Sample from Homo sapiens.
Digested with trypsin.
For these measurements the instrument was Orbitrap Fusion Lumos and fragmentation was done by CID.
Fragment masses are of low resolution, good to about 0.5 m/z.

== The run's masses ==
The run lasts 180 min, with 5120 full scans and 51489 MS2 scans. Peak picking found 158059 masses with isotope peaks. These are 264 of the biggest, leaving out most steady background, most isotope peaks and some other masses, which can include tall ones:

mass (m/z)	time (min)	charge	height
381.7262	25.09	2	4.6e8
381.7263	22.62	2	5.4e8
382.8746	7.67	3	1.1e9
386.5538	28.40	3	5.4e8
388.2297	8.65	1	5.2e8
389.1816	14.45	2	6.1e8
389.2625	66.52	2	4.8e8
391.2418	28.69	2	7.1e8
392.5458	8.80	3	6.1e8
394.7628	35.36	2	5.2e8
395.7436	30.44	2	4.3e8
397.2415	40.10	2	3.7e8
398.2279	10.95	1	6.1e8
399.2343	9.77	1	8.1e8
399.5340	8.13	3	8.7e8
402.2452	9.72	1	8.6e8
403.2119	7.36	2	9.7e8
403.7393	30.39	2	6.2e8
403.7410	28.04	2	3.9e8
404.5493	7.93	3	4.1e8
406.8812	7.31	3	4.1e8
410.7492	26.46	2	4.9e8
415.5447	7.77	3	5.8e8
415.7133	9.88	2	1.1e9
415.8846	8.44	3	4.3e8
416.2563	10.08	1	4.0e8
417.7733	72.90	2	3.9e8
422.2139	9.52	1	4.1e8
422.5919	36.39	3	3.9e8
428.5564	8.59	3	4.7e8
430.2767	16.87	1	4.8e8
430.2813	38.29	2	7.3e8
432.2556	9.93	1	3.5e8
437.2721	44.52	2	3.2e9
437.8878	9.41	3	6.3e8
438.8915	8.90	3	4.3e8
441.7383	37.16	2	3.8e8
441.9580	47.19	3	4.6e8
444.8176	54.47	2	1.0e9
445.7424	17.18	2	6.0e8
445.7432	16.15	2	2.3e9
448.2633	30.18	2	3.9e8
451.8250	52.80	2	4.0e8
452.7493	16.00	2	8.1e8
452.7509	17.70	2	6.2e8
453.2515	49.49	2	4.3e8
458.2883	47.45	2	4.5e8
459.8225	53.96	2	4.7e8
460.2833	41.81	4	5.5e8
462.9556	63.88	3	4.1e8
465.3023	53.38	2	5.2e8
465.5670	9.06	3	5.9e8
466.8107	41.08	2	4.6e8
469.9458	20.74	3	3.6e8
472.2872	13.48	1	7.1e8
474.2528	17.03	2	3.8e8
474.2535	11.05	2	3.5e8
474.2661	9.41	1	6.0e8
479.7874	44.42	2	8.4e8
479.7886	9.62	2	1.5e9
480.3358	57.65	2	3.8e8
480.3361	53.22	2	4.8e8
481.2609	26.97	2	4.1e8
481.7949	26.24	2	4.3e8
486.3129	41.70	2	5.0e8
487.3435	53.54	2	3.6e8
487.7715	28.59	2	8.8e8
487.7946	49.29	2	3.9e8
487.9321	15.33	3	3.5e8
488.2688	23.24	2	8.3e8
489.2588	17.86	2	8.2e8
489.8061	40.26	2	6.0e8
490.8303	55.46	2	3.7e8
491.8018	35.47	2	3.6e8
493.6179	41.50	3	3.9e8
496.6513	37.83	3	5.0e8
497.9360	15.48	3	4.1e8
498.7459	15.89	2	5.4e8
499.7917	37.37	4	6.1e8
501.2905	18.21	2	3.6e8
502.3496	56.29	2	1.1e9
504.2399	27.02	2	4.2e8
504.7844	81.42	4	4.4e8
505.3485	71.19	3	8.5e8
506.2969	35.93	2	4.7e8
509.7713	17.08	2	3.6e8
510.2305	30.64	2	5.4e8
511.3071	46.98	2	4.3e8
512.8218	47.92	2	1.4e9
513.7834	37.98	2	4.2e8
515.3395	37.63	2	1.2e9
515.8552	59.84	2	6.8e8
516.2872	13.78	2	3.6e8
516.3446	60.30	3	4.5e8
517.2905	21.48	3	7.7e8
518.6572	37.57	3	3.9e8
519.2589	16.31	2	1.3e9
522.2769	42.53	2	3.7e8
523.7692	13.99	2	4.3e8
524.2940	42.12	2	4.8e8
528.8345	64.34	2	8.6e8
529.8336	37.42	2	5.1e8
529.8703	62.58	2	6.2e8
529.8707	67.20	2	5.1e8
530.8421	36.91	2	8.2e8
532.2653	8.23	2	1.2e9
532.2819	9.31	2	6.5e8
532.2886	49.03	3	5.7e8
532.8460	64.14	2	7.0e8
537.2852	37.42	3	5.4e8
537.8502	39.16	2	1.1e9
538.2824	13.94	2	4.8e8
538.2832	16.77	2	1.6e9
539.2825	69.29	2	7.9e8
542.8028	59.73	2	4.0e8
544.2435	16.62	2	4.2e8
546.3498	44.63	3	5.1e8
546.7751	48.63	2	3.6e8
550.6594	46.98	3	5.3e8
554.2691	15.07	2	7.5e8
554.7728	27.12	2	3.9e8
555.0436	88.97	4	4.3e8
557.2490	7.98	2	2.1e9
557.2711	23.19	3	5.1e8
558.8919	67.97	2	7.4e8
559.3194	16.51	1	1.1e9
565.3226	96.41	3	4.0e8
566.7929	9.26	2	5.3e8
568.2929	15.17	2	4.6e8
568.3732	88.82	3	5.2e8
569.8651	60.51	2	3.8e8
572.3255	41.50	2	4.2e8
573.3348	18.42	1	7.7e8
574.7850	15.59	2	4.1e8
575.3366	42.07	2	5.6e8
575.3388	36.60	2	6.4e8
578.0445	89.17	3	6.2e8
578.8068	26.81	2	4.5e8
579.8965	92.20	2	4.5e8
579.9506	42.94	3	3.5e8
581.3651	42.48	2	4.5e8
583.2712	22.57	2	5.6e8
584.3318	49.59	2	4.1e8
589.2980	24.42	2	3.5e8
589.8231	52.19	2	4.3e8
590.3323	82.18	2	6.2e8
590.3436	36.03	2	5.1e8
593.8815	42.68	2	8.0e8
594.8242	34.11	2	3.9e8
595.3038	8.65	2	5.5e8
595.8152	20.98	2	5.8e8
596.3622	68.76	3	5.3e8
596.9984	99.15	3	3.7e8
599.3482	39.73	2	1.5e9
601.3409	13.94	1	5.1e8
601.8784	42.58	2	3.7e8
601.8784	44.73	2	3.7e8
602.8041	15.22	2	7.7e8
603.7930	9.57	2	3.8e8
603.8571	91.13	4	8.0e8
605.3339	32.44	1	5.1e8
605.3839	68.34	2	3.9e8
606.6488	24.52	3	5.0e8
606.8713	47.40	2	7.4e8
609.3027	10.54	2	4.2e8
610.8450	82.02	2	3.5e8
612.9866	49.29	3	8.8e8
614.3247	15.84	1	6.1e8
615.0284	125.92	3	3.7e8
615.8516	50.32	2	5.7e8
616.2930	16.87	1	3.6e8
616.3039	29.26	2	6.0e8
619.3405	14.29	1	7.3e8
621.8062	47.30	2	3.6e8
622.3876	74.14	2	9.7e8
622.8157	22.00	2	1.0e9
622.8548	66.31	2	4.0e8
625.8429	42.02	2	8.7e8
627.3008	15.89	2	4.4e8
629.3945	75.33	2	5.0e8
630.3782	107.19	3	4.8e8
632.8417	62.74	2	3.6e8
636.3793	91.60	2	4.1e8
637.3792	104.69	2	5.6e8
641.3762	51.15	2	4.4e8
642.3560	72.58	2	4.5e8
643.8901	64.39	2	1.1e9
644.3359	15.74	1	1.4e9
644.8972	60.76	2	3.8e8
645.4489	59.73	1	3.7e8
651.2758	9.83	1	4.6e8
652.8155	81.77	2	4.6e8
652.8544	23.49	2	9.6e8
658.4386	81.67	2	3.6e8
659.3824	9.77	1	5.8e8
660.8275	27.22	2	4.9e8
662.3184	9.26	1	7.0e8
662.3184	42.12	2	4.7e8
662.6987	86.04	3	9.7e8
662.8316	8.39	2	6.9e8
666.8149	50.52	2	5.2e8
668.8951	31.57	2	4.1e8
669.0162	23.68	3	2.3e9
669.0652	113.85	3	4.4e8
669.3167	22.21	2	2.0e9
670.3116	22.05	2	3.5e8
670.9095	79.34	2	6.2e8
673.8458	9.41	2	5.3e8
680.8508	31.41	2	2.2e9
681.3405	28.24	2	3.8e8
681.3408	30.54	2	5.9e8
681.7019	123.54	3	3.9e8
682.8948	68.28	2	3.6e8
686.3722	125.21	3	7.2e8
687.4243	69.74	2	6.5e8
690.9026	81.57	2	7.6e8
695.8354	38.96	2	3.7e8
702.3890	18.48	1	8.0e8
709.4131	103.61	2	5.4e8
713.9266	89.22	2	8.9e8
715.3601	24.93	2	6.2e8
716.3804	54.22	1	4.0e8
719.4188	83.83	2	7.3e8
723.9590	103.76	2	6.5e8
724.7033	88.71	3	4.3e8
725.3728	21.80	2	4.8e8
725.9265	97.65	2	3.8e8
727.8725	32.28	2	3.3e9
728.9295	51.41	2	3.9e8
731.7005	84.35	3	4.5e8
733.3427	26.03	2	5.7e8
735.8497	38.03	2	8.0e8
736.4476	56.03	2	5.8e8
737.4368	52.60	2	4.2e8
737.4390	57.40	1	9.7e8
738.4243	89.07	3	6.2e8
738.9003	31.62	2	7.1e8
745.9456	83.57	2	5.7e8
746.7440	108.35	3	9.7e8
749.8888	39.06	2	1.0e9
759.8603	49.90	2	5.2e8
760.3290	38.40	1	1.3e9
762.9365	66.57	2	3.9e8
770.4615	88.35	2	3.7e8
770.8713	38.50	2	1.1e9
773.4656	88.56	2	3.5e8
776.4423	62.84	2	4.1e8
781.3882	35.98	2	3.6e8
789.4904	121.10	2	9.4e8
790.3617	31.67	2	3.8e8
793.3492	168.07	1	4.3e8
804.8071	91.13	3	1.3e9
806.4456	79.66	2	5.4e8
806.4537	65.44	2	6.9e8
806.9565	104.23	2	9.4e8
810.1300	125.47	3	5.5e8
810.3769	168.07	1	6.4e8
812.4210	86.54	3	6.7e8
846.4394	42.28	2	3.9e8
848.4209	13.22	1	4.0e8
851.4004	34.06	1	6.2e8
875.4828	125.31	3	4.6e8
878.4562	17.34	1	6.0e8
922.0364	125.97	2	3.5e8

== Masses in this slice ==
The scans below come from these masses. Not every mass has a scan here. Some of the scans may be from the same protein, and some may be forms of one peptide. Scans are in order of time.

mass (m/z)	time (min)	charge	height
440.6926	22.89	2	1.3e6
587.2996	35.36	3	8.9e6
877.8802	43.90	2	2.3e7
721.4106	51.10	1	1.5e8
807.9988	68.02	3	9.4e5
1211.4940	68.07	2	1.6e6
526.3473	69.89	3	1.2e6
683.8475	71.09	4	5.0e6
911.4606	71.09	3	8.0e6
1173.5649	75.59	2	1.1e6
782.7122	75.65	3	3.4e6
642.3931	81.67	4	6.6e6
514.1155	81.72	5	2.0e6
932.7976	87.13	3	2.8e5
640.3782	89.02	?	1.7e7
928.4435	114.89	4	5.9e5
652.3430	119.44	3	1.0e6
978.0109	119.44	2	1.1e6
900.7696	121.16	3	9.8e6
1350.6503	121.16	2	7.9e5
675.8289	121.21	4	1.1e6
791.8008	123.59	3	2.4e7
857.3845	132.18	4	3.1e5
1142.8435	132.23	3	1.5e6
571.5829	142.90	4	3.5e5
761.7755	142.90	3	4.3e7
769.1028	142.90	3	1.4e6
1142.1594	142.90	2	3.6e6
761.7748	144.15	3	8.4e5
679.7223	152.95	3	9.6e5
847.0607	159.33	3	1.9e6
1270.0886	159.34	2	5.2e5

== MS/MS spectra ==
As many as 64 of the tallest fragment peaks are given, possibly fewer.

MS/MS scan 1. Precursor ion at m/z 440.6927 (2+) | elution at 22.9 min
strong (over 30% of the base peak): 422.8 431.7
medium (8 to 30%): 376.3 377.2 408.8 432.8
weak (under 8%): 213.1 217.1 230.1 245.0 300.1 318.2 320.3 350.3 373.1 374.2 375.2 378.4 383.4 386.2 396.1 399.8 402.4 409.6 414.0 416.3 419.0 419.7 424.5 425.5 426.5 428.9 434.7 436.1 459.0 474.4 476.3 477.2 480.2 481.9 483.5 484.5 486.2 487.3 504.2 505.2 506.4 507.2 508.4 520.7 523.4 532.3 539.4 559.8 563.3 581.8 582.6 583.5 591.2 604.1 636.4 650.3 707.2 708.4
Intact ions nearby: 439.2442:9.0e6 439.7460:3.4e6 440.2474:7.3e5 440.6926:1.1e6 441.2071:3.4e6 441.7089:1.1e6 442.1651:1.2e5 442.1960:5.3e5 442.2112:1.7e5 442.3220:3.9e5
Assigned peaks:
377.2,y3
650.3,y5
376.3,y6(2+)
318.2,b3
504.2,b4
591.2,b5
300.1,b3-H2O
486.2,b4-H2O
476.3,a4
431.7,precursor-H2O(2+)
378.4,y3 isotope
Peptide: [+42.0106]-STSWSDR
Confidence in the match: 80%

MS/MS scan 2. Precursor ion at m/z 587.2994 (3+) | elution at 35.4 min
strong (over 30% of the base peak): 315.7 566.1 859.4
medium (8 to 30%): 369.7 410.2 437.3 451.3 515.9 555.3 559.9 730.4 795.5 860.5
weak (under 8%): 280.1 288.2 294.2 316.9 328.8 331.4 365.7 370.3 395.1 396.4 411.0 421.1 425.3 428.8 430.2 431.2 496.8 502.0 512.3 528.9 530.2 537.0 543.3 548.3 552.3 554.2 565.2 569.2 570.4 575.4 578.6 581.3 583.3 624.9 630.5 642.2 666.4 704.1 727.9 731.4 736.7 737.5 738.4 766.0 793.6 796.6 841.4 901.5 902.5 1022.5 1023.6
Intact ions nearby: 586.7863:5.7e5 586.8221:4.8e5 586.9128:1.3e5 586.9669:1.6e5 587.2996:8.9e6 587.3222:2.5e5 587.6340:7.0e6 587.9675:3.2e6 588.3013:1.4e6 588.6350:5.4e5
Assigned peaks:
288.2,y2
425.3,y3
512.3,y4
583.3,y5
730.4,y6
365.7,y6(2+)
859.4,y7
430.2,y7(2+)
1022.5,y8
294.2,b1(2+)
738.4,b2
369.7,b2(2+)
901.5,b3
451.3,b3(2+)
515.9,b4(2+)
793.6,b9(2+)
841.4,y7-H2O
731.4,y6 isotope
860.5,y7 isotope
1023.6,y8 isotope
Peptide: [+229.1629]-K[+229.1629]C[+47.9847]YEM[+15.9949]ASHLR
Confidence in the match: 90%

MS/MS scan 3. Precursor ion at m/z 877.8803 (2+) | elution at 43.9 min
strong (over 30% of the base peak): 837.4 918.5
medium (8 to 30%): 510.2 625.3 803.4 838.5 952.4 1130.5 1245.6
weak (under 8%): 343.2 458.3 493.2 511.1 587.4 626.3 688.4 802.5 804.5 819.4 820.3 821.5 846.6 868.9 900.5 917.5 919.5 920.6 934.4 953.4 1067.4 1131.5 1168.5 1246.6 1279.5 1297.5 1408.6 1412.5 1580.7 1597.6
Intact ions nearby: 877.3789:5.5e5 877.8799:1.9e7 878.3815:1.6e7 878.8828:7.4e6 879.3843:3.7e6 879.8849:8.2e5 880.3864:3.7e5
Assigned peaks:
510.2,y4
625.3,y5
837.4,y7
952.4,y8
1168.5,y10
1297.5,y11
343.2,b1
458.3,b2
587.4,b3
688.4,b4
803.4,b5
918.5,b6
1130.5,b8
1245.6,b9
1408.6,b10
1580.7,b12
934.4,y8-H2O
1279.5,y11-H2O
900.5,b6-H2O
868.9,precursor-H2O(2+)
511.1,y4 isotope
626.3,y5 isotope
804.5,b5 isotope
838.5,y7 isotope
919.5,b6 isotope
953.4,y8 isotope
1131.5,b8 isotope
1246.6,b9 isotope
Peptide: [+229.1629]-LDETDDPDDYGDR
Confidence in the match: 99%

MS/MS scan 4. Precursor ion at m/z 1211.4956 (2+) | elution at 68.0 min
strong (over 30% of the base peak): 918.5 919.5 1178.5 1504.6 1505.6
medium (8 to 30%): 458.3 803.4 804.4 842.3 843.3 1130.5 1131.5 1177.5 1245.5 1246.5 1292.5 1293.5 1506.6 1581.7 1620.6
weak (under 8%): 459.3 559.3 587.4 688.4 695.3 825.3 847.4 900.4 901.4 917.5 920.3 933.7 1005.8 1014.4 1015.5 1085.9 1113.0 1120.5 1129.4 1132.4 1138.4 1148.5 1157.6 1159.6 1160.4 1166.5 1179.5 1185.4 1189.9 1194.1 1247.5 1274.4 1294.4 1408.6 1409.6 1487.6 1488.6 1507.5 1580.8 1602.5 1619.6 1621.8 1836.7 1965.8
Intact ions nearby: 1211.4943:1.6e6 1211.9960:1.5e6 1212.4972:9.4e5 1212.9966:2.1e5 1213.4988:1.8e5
Relative to scan 3, the neutral mass is about 667.23 Da heavier. Shared peaks include that scan's b3, b4, b5, b6, b8, b9, b10 and b12. Moved by the same mass: that scan's y4 to 1177.5 (y10 here), y5 to 1292.5 (y11 here), y7 to 1504.6 (y13 here), y8 to 1619.6 (y14 here).
Assigned peaks:
842.3,y7
1014.4,y9
1177.5,y10
1292.5,y11
1504.6,y13
1619.6,y14
458.3,b2
587.4,b3
688.4,b4
803.4,b5
918.5,b6
1130.5,b8
1245.5,b9
1408.6,b10
1580.8,b12
1487.6,y13-NH3
900.4,b6-H2O
559.3,a3
459.3,b2 isotope
804.4,b5 isotope
843.3,y7 isotope
919.5,b6 isotope
1409.6,b10 isotope
1488.6,y13-NH3 isotope
Peptide: [+229.1629]-LDETDDPDDYGDRESGC[+57.0215]SF
Confidence in the match: 99%

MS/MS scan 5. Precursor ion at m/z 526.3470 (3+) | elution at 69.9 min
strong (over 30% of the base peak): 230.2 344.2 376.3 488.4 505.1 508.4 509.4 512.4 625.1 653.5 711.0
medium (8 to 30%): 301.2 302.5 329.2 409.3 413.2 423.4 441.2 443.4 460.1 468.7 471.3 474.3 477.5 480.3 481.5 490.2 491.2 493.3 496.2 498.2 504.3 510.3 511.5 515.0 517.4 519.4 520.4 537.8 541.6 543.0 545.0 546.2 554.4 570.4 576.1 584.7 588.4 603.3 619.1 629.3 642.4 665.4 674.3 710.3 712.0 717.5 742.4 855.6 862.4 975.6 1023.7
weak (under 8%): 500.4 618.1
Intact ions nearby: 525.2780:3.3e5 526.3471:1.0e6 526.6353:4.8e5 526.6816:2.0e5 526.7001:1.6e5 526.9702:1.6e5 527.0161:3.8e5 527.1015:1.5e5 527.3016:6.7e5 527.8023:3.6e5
Assigned peaks:
629.3,y3
742.4,y4
855.6,y5
1023.7,y7
512.4,y7(2+)
625.1,y9(2+)
329.2,b1
554.4,b3
653.5,b8(2+)
301.2,a1
Peptide: [+229.1629]-VPQPAILK[+229.1629]PR
Confidence in the match: 99%

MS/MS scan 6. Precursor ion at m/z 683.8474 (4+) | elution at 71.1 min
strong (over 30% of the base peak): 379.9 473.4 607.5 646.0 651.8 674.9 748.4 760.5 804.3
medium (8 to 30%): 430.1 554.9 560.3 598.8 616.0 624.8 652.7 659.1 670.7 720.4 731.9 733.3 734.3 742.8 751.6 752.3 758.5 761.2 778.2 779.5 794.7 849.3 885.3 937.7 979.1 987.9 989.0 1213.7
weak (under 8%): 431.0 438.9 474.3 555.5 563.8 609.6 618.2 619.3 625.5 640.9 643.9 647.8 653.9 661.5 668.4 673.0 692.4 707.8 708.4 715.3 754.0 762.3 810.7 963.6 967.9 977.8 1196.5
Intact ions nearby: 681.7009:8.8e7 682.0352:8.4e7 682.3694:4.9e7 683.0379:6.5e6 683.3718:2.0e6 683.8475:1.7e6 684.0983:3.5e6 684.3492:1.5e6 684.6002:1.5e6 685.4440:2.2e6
Assigned peaks:
473.4,y2
560.3,y3
661.5,y4
758.5,y5
379.9,y5(2+)
624.8,y9(2+)
668.4,y10(2+)
760.5,y12(2+)
804.3,y13(2+)
885.3,y14(2+)
977.8,y16(2+)
692.4,b4
779.5,b5
963.6,b7
1213.7,b9
607.5,b9(2+)
742.8,b12(2+)
937.7,b15(2+)
987.9,b16(2+)
979.1,b16-H2O(2+)
474.3,y2 isotope
Peptide: [+229.1629]-YTPTSPSYSPSSPEYTPTSPK[+229.1629]
Confidence in the match: 99%

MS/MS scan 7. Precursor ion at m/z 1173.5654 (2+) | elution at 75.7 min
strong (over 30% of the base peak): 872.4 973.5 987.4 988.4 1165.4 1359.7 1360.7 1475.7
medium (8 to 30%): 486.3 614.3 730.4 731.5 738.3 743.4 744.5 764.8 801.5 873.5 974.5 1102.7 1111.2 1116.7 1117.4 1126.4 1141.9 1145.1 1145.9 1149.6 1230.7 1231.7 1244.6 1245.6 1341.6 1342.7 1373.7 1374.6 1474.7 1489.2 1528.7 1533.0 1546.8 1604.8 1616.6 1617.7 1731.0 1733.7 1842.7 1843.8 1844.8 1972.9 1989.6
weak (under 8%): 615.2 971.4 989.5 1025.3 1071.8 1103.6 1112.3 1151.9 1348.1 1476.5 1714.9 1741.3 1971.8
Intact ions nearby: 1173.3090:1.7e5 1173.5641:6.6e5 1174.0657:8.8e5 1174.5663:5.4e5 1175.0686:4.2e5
Assigned peaks:
730.4,y6
801.5,y7
973.5,y9
1102.7,y10
1230.7,y11
1359.7,y12
486.3,b2
614.3,b3
743.4,b4
987.4,b6
1116.7,b7
1244.6,b8
1373.7,b9
1616.6,b12
1341.6,y12-H2O
1342.7,y12-NH3
1714.9,y15-H2O
1843.8,y16-NH3
1528.7,b11-NH3
872.4,y8 or b5
1474.7,y13 or b10
1842.7,b14 or y16-H2O
1165.4,precursor-NH3(2+)
974.5,y9 isotope
988.4,b6 isotope
1103.6,y10 isotope
1245.6,b8 isotope
1844.8,y16-NH3 isotope
Peptide: [+229.1629]-QQQEEDEQETAALLEEAR
Confidence in the match: 99%

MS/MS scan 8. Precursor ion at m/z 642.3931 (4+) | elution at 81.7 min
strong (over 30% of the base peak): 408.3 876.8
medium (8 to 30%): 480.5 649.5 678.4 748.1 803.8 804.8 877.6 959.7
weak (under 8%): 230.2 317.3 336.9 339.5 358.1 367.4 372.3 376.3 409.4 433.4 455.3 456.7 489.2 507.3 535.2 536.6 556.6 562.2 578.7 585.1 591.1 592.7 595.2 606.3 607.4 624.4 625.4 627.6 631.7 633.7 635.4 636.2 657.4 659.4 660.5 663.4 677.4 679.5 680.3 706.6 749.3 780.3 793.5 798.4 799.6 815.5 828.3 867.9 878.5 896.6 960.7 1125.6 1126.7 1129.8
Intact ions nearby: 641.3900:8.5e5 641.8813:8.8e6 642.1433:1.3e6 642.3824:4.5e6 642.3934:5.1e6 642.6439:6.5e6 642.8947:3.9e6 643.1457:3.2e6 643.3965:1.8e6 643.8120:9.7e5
Assigned peaks:
367.4,y2(2+)
959.7,y4
480.5,y4(2+)
649.5,y7(2+)
706.6,y8(2+)
799.6,y9(2+)
876.8,y11(2+)
815.5,b3
408.3,b3(2+)
635.4,b7(2+)
748.1,b9(2+)
960.7,y4 isotope
Peptide: [+229.1629]-K[+229.1629]LDPGWNPQIPEK[+229.1629]K[+229.1629]
Confidence in the match: 99%

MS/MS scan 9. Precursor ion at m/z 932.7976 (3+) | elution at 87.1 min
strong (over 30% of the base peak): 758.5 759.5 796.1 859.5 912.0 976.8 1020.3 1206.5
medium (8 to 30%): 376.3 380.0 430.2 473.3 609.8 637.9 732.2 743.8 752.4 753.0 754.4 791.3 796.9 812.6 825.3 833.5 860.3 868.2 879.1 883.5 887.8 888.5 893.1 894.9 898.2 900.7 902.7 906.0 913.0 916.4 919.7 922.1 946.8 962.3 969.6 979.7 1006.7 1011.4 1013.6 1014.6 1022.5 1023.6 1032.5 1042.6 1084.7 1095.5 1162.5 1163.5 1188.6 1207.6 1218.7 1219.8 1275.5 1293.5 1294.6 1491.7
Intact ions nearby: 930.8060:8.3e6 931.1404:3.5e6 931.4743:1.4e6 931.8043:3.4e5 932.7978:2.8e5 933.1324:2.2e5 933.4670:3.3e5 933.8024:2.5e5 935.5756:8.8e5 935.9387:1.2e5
Assigned peaks:
376.3,y1
473.3,y2
758.5,y5
859.5,y6
430.2,y6(2+)
1022.5,y7
1218.7,y9
609.8,y9(2+)
752.4,y12(2+)
796.1,y13(2+)
976.8,y16(2+)
1206.5,b8
1293.5,b9
1491.7,b11
969.6,b15(2+)
1020.3,b16(2+)
1188.6,b8-H2O
1275.5,b9-H2O
879.1,b14-H2O(2+)
1162.5,b19(2+) or b20-H3PO4(2+)
759.5,y5 isotope
1023.6,y7 isotope
1207.6,b8 isotope
1219.8,y9 isotope
1294.6,b9 isotope
Peptide: [+229.1629]-YSPTS[+79.9663]PTYSPTSPVYTPTSPK[+229.1629]
Confidence in the match: 75%
Competing matches: [+229.1629]-YS[+79.9663]PTSPTYSPTSPVYTPTSPK[+229.1629] (prob. 15%); [+229.1629]-YSPTSPTY[+79.9663]SPTSPVYTPTSPK[+229.1629] (prob. 5%)
These differ only in where the modification sits.

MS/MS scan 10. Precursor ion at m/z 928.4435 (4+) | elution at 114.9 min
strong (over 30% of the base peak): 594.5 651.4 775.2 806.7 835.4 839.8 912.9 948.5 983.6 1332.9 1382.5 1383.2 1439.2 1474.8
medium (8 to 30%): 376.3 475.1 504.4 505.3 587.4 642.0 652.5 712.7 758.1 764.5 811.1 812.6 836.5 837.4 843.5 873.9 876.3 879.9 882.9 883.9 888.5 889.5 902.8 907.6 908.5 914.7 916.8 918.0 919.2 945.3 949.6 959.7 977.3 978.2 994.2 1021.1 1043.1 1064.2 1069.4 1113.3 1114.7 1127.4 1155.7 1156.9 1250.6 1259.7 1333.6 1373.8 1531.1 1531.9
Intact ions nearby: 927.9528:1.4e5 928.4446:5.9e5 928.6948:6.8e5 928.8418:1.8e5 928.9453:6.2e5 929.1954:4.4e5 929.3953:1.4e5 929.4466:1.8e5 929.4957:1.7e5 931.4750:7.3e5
Assigned peaks: no ion series assigned
Peptide: unassigned

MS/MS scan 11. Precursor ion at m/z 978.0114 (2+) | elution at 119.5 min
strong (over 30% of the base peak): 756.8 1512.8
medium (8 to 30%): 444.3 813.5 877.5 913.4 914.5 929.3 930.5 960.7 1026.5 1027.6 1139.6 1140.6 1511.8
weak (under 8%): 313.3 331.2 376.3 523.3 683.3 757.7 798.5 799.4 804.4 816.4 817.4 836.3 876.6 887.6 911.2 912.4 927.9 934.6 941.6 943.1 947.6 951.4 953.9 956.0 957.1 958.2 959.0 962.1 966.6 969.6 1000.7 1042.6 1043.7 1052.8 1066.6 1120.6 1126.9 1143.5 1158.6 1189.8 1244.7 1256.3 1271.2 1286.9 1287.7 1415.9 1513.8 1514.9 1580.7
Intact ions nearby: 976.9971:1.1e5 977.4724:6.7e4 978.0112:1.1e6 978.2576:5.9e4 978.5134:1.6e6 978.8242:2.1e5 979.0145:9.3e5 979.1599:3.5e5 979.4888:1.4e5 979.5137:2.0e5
Assigned peaks:
376.3,y1
683.3,y3
913.4,y5
1026.5,y6
1139.6,y7
1511.8,y10
756.8,y10(2+)
331.2,b3
444.3,b4
816.4,b7
1042.6,b9
313.3,b3-H2O
912.4,b8-NH3
1140.6,b10-NH3
1244.7,a11
1027.6,y6 isotope
1043.7,b9 isotope
Peptide: TTQIPQFLLDDC[+57.0215]FK[+229.1629]
Confidence in the match: 99%

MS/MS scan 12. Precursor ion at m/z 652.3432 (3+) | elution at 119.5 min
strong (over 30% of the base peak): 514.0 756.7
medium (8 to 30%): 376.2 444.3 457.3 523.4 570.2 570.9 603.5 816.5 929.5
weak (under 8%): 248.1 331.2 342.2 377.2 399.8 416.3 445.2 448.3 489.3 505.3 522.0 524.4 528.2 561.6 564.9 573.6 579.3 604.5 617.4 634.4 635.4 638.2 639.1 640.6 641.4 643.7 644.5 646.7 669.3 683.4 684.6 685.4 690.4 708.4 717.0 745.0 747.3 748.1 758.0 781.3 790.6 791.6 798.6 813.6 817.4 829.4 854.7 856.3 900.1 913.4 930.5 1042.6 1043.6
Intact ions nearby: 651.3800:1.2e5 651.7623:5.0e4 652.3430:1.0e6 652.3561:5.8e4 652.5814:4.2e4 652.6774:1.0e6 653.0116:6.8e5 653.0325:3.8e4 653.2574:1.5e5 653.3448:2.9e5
The same neutral mass as scan 11, at another charge and at about the same time. Shared peaks include scan 11's b3, b4, b7, b9, y1, y3, y5 and y10(2+).
Assigned peaks:
376.2,y1
523.4,y2
683.4,y3
913.4,y5
457.3,y5(2+)
514.0,y6(2+)
756.7,y10(2+)
331.2,b3
444.3,b4
816.5,b7
929.5,b8
1042.6,b9
717.0,b12(2+)
416.3,a4
570.2,y7(2+) or b10-H2O(2+)
377.2,y1 isotope
445.2,b4 isotope
817.4,b7 isotope
1043.6,b9 isotope
Peptide: TTQIPQFLLDDC[+57.0215]FK[+229.1629]
Confidence in the match: 99%

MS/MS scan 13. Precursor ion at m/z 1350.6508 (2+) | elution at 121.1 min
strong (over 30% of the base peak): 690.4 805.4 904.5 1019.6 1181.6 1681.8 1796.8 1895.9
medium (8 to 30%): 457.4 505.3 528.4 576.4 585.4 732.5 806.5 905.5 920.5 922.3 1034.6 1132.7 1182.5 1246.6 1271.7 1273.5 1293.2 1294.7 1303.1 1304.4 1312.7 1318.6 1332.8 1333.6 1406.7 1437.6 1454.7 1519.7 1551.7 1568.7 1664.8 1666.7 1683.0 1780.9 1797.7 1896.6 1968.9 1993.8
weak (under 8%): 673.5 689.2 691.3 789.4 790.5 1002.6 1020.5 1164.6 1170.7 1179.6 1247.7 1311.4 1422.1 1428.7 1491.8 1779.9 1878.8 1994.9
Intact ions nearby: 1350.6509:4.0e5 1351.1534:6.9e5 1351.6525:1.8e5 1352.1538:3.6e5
Assigned peaks:
505.3,y2
576.4,y3
690.4,y4
805.4,y5
920.5,y6
1034.6,y7
1181.6,y8
1294.7,y9
1454.7,y10
1568.7,y11
1681.8,y12
1796.8,y13
1968.9,y15
1179.6,y19(2+)
457.4,b2
528.4,b3
585.4,b4
732.5,b5
789.4,b6
904.5,b7
1019.6,b8
1132.7,b9
1246.6,b10
1406.7,b11
1519.7,b12
1666.7,b13
1780.9,b14
1895.9,b15
673.5,y4-NH3
1164.6,y8-NH3
1437.6,y10-NH3
1551.7,y11-NH3
1664.8,y12-NH3
1779.9,y13-NH3
1170.7,y19-H2O(2+)
1002.6,b8-NH3
1878.8,b15-NH3
1491.8,a12
691.3,y4 isotope
806.5,y5 isotope
905.5,b7 isotope
1020.5,b8 isotope
1182.5,y8 isotope
1247.7,b10 isotope
1683.0,y12 isotope
1797.7,y13 isotope
Peptide: [+229.1629]-INAGFGDDLNC[+57.0215]IFNDDNAEK[+229.1629]
Confidence in the match: 99%

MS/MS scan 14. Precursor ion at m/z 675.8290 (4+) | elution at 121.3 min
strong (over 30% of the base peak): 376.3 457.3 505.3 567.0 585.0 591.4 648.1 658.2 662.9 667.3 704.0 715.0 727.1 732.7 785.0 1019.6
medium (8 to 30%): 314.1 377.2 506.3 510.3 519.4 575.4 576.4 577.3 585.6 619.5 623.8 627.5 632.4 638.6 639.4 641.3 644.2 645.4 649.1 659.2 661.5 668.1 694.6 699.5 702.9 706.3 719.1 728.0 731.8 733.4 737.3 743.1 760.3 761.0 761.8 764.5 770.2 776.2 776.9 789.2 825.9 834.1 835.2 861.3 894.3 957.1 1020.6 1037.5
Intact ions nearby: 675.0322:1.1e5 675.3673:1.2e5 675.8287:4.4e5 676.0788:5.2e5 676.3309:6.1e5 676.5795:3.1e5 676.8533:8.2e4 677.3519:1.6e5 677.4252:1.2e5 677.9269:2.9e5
The same neutral mass as scan 13, at another charge and at about the same time. The peaks in common include that scan's b2, b8, y2 and y3.
Assigned peaks:
376.3,y1
505.3,y2
576.4,y3
591.4,y8(2+)
648.1,y9(2+)
785.0,y11(2+)
457.3,b2
1019.6,b8
623.8,b10(2+)
704.0,b11(2+)
834.1,b13(2+)
510.3,b3-H2O or b8(2+)
377.2,y1 isotope
506.3,y2 isotope
1020.6,b8 isotope
Peptide: [+229.1629]-INAGFGDDLNC[+57.0215]IFNDDNAEK[+229.1629]
Confidence in the match: 99%

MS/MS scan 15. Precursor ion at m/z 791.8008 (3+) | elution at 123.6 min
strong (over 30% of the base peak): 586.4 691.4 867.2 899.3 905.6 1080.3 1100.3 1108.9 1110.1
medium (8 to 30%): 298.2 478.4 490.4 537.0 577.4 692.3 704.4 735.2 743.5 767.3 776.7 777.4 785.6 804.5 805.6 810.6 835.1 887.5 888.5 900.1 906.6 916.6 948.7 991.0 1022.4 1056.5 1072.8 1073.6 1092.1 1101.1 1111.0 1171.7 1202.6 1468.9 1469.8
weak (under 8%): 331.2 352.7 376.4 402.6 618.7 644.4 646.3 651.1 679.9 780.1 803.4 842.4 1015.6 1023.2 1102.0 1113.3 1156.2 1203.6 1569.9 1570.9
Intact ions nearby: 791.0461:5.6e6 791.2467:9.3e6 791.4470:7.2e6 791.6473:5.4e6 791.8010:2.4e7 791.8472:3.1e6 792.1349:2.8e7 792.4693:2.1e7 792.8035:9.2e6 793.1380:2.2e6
Assigned peaks:
704.4,y4
352.7,y4(2+)
803.4,y5
916.6,y6
1015.6,y7
1072.8,y8
537.0,y8(2+)
1171.7,y9
586.4,y9(2+)
651.1,y10(2+)
1468.9,y12
735.2,y12(2+)
490.4,y12(3+)
1569.9,y13
842.4,y14(2+)
899.3,y15(2+)
948.7,y16(2+)
1022.4,y17(2+)
331.2,b1
478.4,b2
577.4,b3
691.4,b4
804.5,b5
905.6,b6
1202.6,b9
679.9,b11(2+)
1100.3,b17(2+)
887.5,b6-H2O
888.5,b6-NH3
1056.5,b8-NH3
785.6,y13(2+) or y5-H2O
692.3,b4 isotope
805.6,b5 isotope
906.6,b6 isotope
1203.6,b9 isotope
1469.8,y12 isotope
Peptide: [+229.1629]-TFVNITPAEVGVLVGK[+229.1629]DR
Confidence in the match: 99%

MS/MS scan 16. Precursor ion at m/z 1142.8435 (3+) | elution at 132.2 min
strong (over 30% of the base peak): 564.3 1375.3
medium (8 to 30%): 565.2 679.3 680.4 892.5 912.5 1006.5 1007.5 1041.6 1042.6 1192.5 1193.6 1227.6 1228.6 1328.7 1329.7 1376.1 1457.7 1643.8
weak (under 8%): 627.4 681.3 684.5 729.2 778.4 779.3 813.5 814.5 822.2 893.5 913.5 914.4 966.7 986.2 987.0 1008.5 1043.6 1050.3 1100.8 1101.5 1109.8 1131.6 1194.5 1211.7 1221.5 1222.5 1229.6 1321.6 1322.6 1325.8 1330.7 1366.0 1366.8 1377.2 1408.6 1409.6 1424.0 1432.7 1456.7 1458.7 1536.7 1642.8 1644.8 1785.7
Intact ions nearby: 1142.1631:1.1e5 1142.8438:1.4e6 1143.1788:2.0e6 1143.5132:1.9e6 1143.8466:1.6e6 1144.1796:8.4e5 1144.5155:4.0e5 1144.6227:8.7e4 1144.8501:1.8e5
Assigned peaks:
564.3,y4
679.3,y5
778.4,y6
892.5,y7
1006.5,y8
1192.5,y9
1321.6,y10
1408.6,y11
1193.6,y20(2+)
627.4,b3
813.5,b5
912.5,b6
1041.6,b7
1227.6,b8
1328.7,b9
1456.7,b11
1642.8,b12
966.7,b15(2+)
565.2,y4 isotope
680.4,y5 isotope
814.5,b5 isotope
913.5,b6 isotope
1042.6,b7 isotope
1329.7,b9 isotope
1409.6,y11 isotope
Peptide: [+229.1629]-NPWGEVEWTGAWSDSSSEWNNVDPYER
Confidence in the match: 99%

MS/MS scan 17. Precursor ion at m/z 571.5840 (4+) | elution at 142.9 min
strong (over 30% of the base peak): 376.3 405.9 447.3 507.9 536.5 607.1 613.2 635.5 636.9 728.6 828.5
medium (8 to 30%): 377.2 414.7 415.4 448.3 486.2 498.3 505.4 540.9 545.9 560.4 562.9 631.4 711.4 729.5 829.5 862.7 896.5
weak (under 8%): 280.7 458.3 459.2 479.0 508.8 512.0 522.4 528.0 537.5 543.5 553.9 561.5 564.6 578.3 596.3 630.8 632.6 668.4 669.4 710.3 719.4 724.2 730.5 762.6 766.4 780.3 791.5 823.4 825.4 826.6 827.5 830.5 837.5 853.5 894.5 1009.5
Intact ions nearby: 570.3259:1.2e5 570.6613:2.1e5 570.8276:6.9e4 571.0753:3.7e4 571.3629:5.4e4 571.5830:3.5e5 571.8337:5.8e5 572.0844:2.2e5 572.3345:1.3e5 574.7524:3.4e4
Assigned peaks:
376.3,y1
447.3,y2
560.4,y3
280.7,y3(2+)
631.4,y4
607.1,y10(2+)
635.5,y11(2+)
728.6,y12(2+)
458.3,b2
507.9,b7(2+)
536.5,b8(2+)
613.2,b10(2+)
762.6,b13(2+)
862.7,b15(2+)
711.4,b5-H2O
828.5,b6 or y14(2+)
377.2,y1 isotope
448.3,y2 isotope
561.5,y3 isotope
632.6,y4 isotope
Peptide: [+229.1629]-DLLGTVWGGPANLEAIAK[+229.1629]
Confidence in the match: 99%

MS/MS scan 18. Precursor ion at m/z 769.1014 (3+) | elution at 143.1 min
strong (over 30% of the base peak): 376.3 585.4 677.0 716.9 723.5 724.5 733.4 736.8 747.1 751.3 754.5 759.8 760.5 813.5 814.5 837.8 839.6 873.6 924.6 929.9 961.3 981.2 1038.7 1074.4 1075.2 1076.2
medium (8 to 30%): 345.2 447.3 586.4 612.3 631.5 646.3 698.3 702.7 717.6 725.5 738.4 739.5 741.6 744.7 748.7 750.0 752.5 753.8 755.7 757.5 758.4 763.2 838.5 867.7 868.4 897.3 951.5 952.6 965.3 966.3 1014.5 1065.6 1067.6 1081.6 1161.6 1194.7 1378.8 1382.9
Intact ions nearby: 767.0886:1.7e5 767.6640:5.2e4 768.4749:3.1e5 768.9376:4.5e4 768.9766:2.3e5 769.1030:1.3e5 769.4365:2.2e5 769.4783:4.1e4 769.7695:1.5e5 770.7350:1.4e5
Assigned peaks: no ion series assigned
Peptide: none found

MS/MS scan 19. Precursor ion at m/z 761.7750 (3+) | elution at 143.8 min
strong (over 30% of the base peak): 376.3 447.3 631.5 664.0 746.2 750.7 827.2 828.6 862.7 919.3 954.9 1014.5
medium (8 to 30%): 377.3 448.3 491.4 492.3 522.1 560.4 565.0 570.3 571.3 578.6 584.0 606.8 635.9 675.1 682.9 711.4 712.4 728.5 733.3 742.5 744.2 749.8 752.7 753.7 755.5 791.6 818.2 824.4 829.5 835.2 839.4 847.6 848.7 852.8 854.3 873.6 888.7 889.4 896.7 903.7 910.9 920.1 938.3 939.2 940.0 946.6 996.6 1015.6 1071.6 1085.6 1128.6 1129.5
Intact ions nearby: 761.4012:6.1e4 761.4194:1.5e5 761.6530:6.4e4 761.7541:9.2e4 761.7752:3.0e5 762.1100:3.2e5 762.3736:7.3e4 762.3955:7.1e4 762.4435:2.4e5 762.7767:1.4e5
Same neutral mass as scan 17, in a different charge state. Shared peaks include scan 17's b15(2+), y1, y2, y3, y4, y10(2+), y11(2+) and y12(2+).
Assigned peaks:
376.3,y1
447.3,y2
560.4,y3
631.5,y4
873.6,y6
578.6,y9(2+)
606.8,y10(2+)
635.9,y11(2+)
728.5,y12(2+)
1014.5,b7
1071.6,b8
1128.6,b9
565.0,b9(2+)
827.2,b14(2+)
862.7,b15(2+)
919.3,b16(2+)
954.9,b17(2+)
742.5,y5-H2O
996.6,b7-H2O
828.6,y14(2+) or b6
377.3,y1 isotope
448.3,y2 isotope
1015.6,b7 isotope
1129.5,b9 isotope
Peptide: [+229.1629]-DLLGTVWGGPANLEAIAK[+229.1629]
Confidence in the match: 99%

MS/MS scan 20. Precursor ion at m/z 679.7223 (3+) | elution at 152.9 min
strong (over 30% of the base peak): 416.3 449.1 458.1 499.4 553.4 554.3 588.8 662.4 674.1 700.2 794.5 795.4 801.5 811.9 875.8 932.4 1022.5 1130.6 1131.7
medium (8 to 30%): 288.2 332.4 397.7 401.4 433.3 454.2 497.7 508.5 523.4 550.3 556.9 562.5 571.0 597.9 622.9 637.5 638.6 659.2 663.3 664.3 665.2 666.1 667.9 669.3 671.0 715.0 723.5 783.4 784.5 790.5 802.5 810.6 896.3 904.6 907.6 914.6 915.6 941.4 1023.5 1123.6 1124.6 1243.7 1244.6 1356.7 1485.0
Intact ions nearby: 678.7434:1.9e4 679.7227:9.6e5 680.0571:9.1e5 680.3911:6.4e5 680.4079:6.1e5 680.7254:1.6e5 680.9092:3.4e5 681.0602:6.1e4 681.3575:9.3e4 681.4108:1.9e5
Assigned peaks:
288.2,y2
416.3,y3
553.4,y4
794.5,y6
397.7,y6(2+)
907.6,y7
454.2,y7(2+)
1022.5,y8
1123.6,y9
562.5,y9(2+)
669.3,y11(2+)
790.5,y13(2+)
801.5,b5
401.4,b5(2+)
914.6,b6
508.5,b7(2+)
1130.6,b8
1243.7,b9
1356.7,b10
1485.0,b11
811.9,b12(2+)
875.8,b13(2+)
932.4,b14(2+)
783.4,b5-H2O
499.4,b7-H2O(2+)
556.9,b8-H2O(2+)
674.1,precursor-H2O(3+)
554.3,y4 isotope
795.4,y6 isotope
802.5,b5 isotope
915.6,b6 isotope
1023.5,y8 isotope
1124.6,y9 isotope
Peptide: [+229.1629]-LDLETLTDILQHQIR
Confidence in the match: 99%

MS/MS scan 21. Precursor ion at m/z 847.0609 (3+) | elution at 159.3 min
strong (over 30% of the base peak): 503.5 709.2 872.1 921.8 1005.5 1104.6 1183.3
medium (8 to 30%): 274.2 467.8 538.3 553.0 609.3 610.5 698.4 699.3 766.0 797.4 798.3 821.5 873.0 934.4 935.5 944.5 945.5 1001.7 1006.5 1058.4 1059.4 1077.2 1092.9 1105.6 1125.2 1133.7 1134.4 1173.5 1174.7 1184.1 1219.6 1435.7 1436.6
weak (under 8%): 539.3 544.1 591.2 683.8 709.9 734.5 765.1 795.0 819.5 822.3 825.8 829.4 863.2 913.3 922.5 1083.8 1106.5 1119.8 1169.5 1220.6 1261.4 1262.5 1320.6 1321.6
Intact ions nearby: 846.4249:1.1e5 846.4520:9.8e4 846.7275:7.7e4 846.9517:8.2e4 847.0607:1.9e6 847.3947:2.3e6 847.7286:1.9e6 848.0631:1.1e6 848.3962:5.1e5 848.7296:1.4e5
Assigned peaks:
274.2,y2
538.3,y4
698.4,y5
797.4,y6
944.5,y7
1058.4,y8
1173.5,y9
1320.6,y10
1435.7,y11
609.3,b3
821.5,b5
934.4,b6
467.8,b6(2+)
1005.5,b7
503.5,b7(2+)
1104.6,b8
553.0,b8(2+)
1219.6,b9
683.8,b10(2+)
872.1,b13(2+)
921.8,b14(2+)
1001.7,b15(2+)
1077.2,b16(2+)
1133.7,b17(2+)
1183.3,b18(2+)
591.2,b3-H2O
863.2,b13-H2O(2+)
539.3,y4 isotope
699.3,y5 isotope
822.3,b5 isotope
935.5,b6 isotope
945.5,y7 isotope
1006.5,b7 isotope
1059.4,y8 isotope
1105.6,b8 isotope
1220.6,b9 isotope
1436.6,y11 isotope
Peptide: [+229.1629]-YSEPDLAVDFDNFVC[+57.0215]C[+47.9847]LVR
Confidence in the match: 90%

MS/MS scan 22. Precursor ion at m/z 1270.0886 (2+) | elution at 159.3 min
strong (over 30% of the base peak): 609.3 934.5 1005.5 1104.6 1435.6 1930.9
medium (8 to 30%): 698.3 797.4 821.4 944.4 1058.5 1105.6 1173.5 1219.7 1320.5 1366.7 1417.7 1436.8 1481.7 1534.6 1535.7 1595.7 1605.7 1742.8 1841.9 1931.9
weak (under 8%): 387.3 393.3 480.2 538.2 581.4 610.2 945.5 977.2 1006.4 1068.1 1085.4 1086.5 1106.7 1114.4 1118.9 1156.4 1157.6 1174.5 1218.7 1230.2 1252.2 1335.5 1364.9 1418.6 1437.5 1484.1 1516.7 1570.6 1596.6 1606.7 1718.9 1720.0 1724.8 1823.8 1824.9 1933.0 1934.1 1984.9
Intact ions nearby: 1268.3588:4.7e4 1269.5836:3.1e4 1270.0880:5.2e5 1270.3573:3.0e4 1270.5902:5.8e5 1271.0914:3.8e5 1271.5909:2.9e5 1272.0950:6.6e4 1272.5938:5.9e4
The same neutral mass as scan 21, in a different charge state and at about the same time. The peaks in common include that scan's y4, y5, y6, y7, y8, y9, y10 and y11.
Assigned peaks:
387.3,y3
538.2,y4
698.3,y5
797.4,y6
944.4,y7
1058.5,y8
1173.5,y9
1320.5,y10
1435.6,y11
1534.6,y12
1605.7,y13
1718.9,y14
1930.9,y16
393.3,b1
480.2,b2
609.3,b3
821.4,b5
934.5,b6
1005.5,b7
1104.6,b8
1219.7,b9
1366.7,b10
1481.7,b11
1595.7,b12
1742.8,b13
1841.9,b14
1156.4,y9-NH3
1417.7,y11-H2O
1516.7,y12-H2O
1086.5,b8-H2O
1724.8,b13-H2O
1823.8,b14-H2O
1984.9,b15-NH3
581.4,a3
610.2,b3 isotope
945.5,y7 isotope
1006.4,b7 isotope
1105.6,b8 isotope
1174.5,y9 isotope
1436.8,y11 isotope
1535.7,y12 isotope
1596.6,b12 isotope
1606.7,y13 isotope
1720.0,y14 isotope
1931.9,y16 isotope
Peptide: [+229.1629]-YSEPDLAVDFDNFVC[+57.0215]C[+47.9847]LVR
Confidence in the match: 90%

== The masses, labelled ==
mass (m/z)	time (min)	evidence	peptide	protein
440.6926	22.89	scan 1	[+42.0106]-STSWSDR (uncertain)	NT5C2, if the peptide is right
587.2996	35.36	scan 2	[+229.1629]-K[+229.1629]C[+47.9847]YEM[+15.9949]ASHLR	PFN1
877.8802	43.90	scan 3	[+229.1629]-LDETDDPDDYGDR	CAPN1
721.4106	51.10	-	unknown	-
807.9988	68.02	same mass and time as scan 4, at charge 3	[+229.1629]-LDETDDPDDYGDRESGC[+57.0215]SF	CAPN1
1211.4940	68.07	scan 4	[+229.1629]-LDETDDPDDYGDRESGC[+57.0215]SF	CAPN1
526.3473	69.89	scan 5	[+229.1629]-VPQPAILK[+229.1629]PR	POLR2A
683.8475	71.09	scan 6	[+229.1629]-YTPTSPSYSPSSPEYTPTSPK[+229.1629]	POLR2A
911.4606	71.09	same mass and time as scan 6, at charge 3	[+229.1629]-YTPTSPSYSPSSPEYTPTSPK[+229.1629]	POLR2A
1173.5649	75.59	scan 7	[+229.1629]-QQQEEDEQETAALLEEAR	YJU2
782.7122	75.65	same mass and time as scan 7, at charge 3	[+229.1629]-QQQEEDEQETAALLEEAR	YJU2
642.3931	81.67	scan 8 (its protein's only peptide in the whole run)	[+229.1629]-K[+229.1629]LDPGWNPQIPEK[+229.1629]K[+229.1629]	ACBD6 (rests on one peptide)
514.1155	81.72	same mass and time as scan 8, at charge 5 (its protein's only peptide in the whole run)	[+229.1629]-K[+229.1629]LDPGWNPQIPEK[+229.1629]K[+229.1629]	ACBD6 (rests on one peptide)
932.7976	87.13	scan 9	[+229.1629]-YSPTS[+79.9663]PTYSPTSPVYTPTSPK[+229.1629] (site uncertain)	POLR2A
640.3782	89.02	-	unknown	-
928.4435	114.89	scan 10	unknown	-
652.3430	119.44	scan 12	TTQIPQFLLDDC[+57.0215]FK[+229.1629]	YTHDC2
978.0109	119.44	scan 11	TTQIPQFLLDDC[+57.0215]FK[+229.1629]	YTHDC2
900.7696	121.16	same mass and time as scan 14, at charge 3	[+229.1629]-INAGFGDDLNC[+57.0215]IFNDDNAEK[+229.1629]	POLR2A
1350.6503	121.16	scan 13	[+229.1629]-INAGFGDDLNC[+57.0215]IFNDDNAEK[+229.1629]	POLR2A
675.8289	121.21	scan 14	[+229.1629]-INAGFGDDLNC[+57.0215]IFNDDNAEK[+229.1629]	POLR2A
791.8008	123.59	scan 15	[+229.1629]-TFVNITPAEVGVLVGK[+229.1629]DR	PFN1
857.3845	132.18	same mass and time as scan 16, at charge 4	[+229.1629]-NPWGEVEWTGAWSDSSSEWNNVDPYER	CAPN1
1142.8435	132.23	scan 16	[+229.1629]-NPWGEVEWTGAWSDSSSEWNNVDPYER	CAPN1
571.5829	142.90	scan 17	[+229.1629]-DLLGTVWGGPANLEAIAK[+229.1629]	ECHDC1
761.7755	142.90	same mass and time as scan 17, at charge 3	[+229.1629]-DLLGTVWGGPANLEAIAK[+229.1629]	ECHDC1
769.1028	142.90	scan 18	unknown	-
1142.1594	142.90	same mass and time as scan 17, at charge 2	[+229.1629]-DLLGTVWGGPANLEAIAK[+229.1629]	ECHDC1
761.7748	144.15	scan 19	[+229.1629]-DLLGTVWGGPANLEAIAK[+229.1629]	ECHDC1
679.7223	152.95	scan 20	[+229.1629]-LDLETLTDILQHQIR	NAT1
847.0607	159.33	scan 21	[+229.1629]-YSEPDLAVDFDNFVC[+57.0215]C[+47.9847]LVR	CAPN1
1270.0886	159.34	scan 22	[+229.1629]-YSEPDLAVDFDNFVC[+57.0215]C[+47.9847]LVR	CAPN1

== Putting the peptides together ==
- Scans 2 and 15: 2 peptides of Profilin-1 (PFN1, P07737). These scans cover residues 39-56 and 127-136 of its 140 residues.
- Scans 3, 4, 16, 21 and 22: 4 peptides of Calpain-1 catalytic subunit (CAPN1, P07384). These scans cover residues 296-322, 401-419 and 663-681 of its 714 residues.
- Scans 5, 6, 9, 13 and 14: 4 peptides of DNA-directed RNA polymerase II subunit RPB1 (POLR2A, P24928). These scans cover residues 574-583, 1235-1254, 1839-1859 and 1888-1908 of its 1970 residues.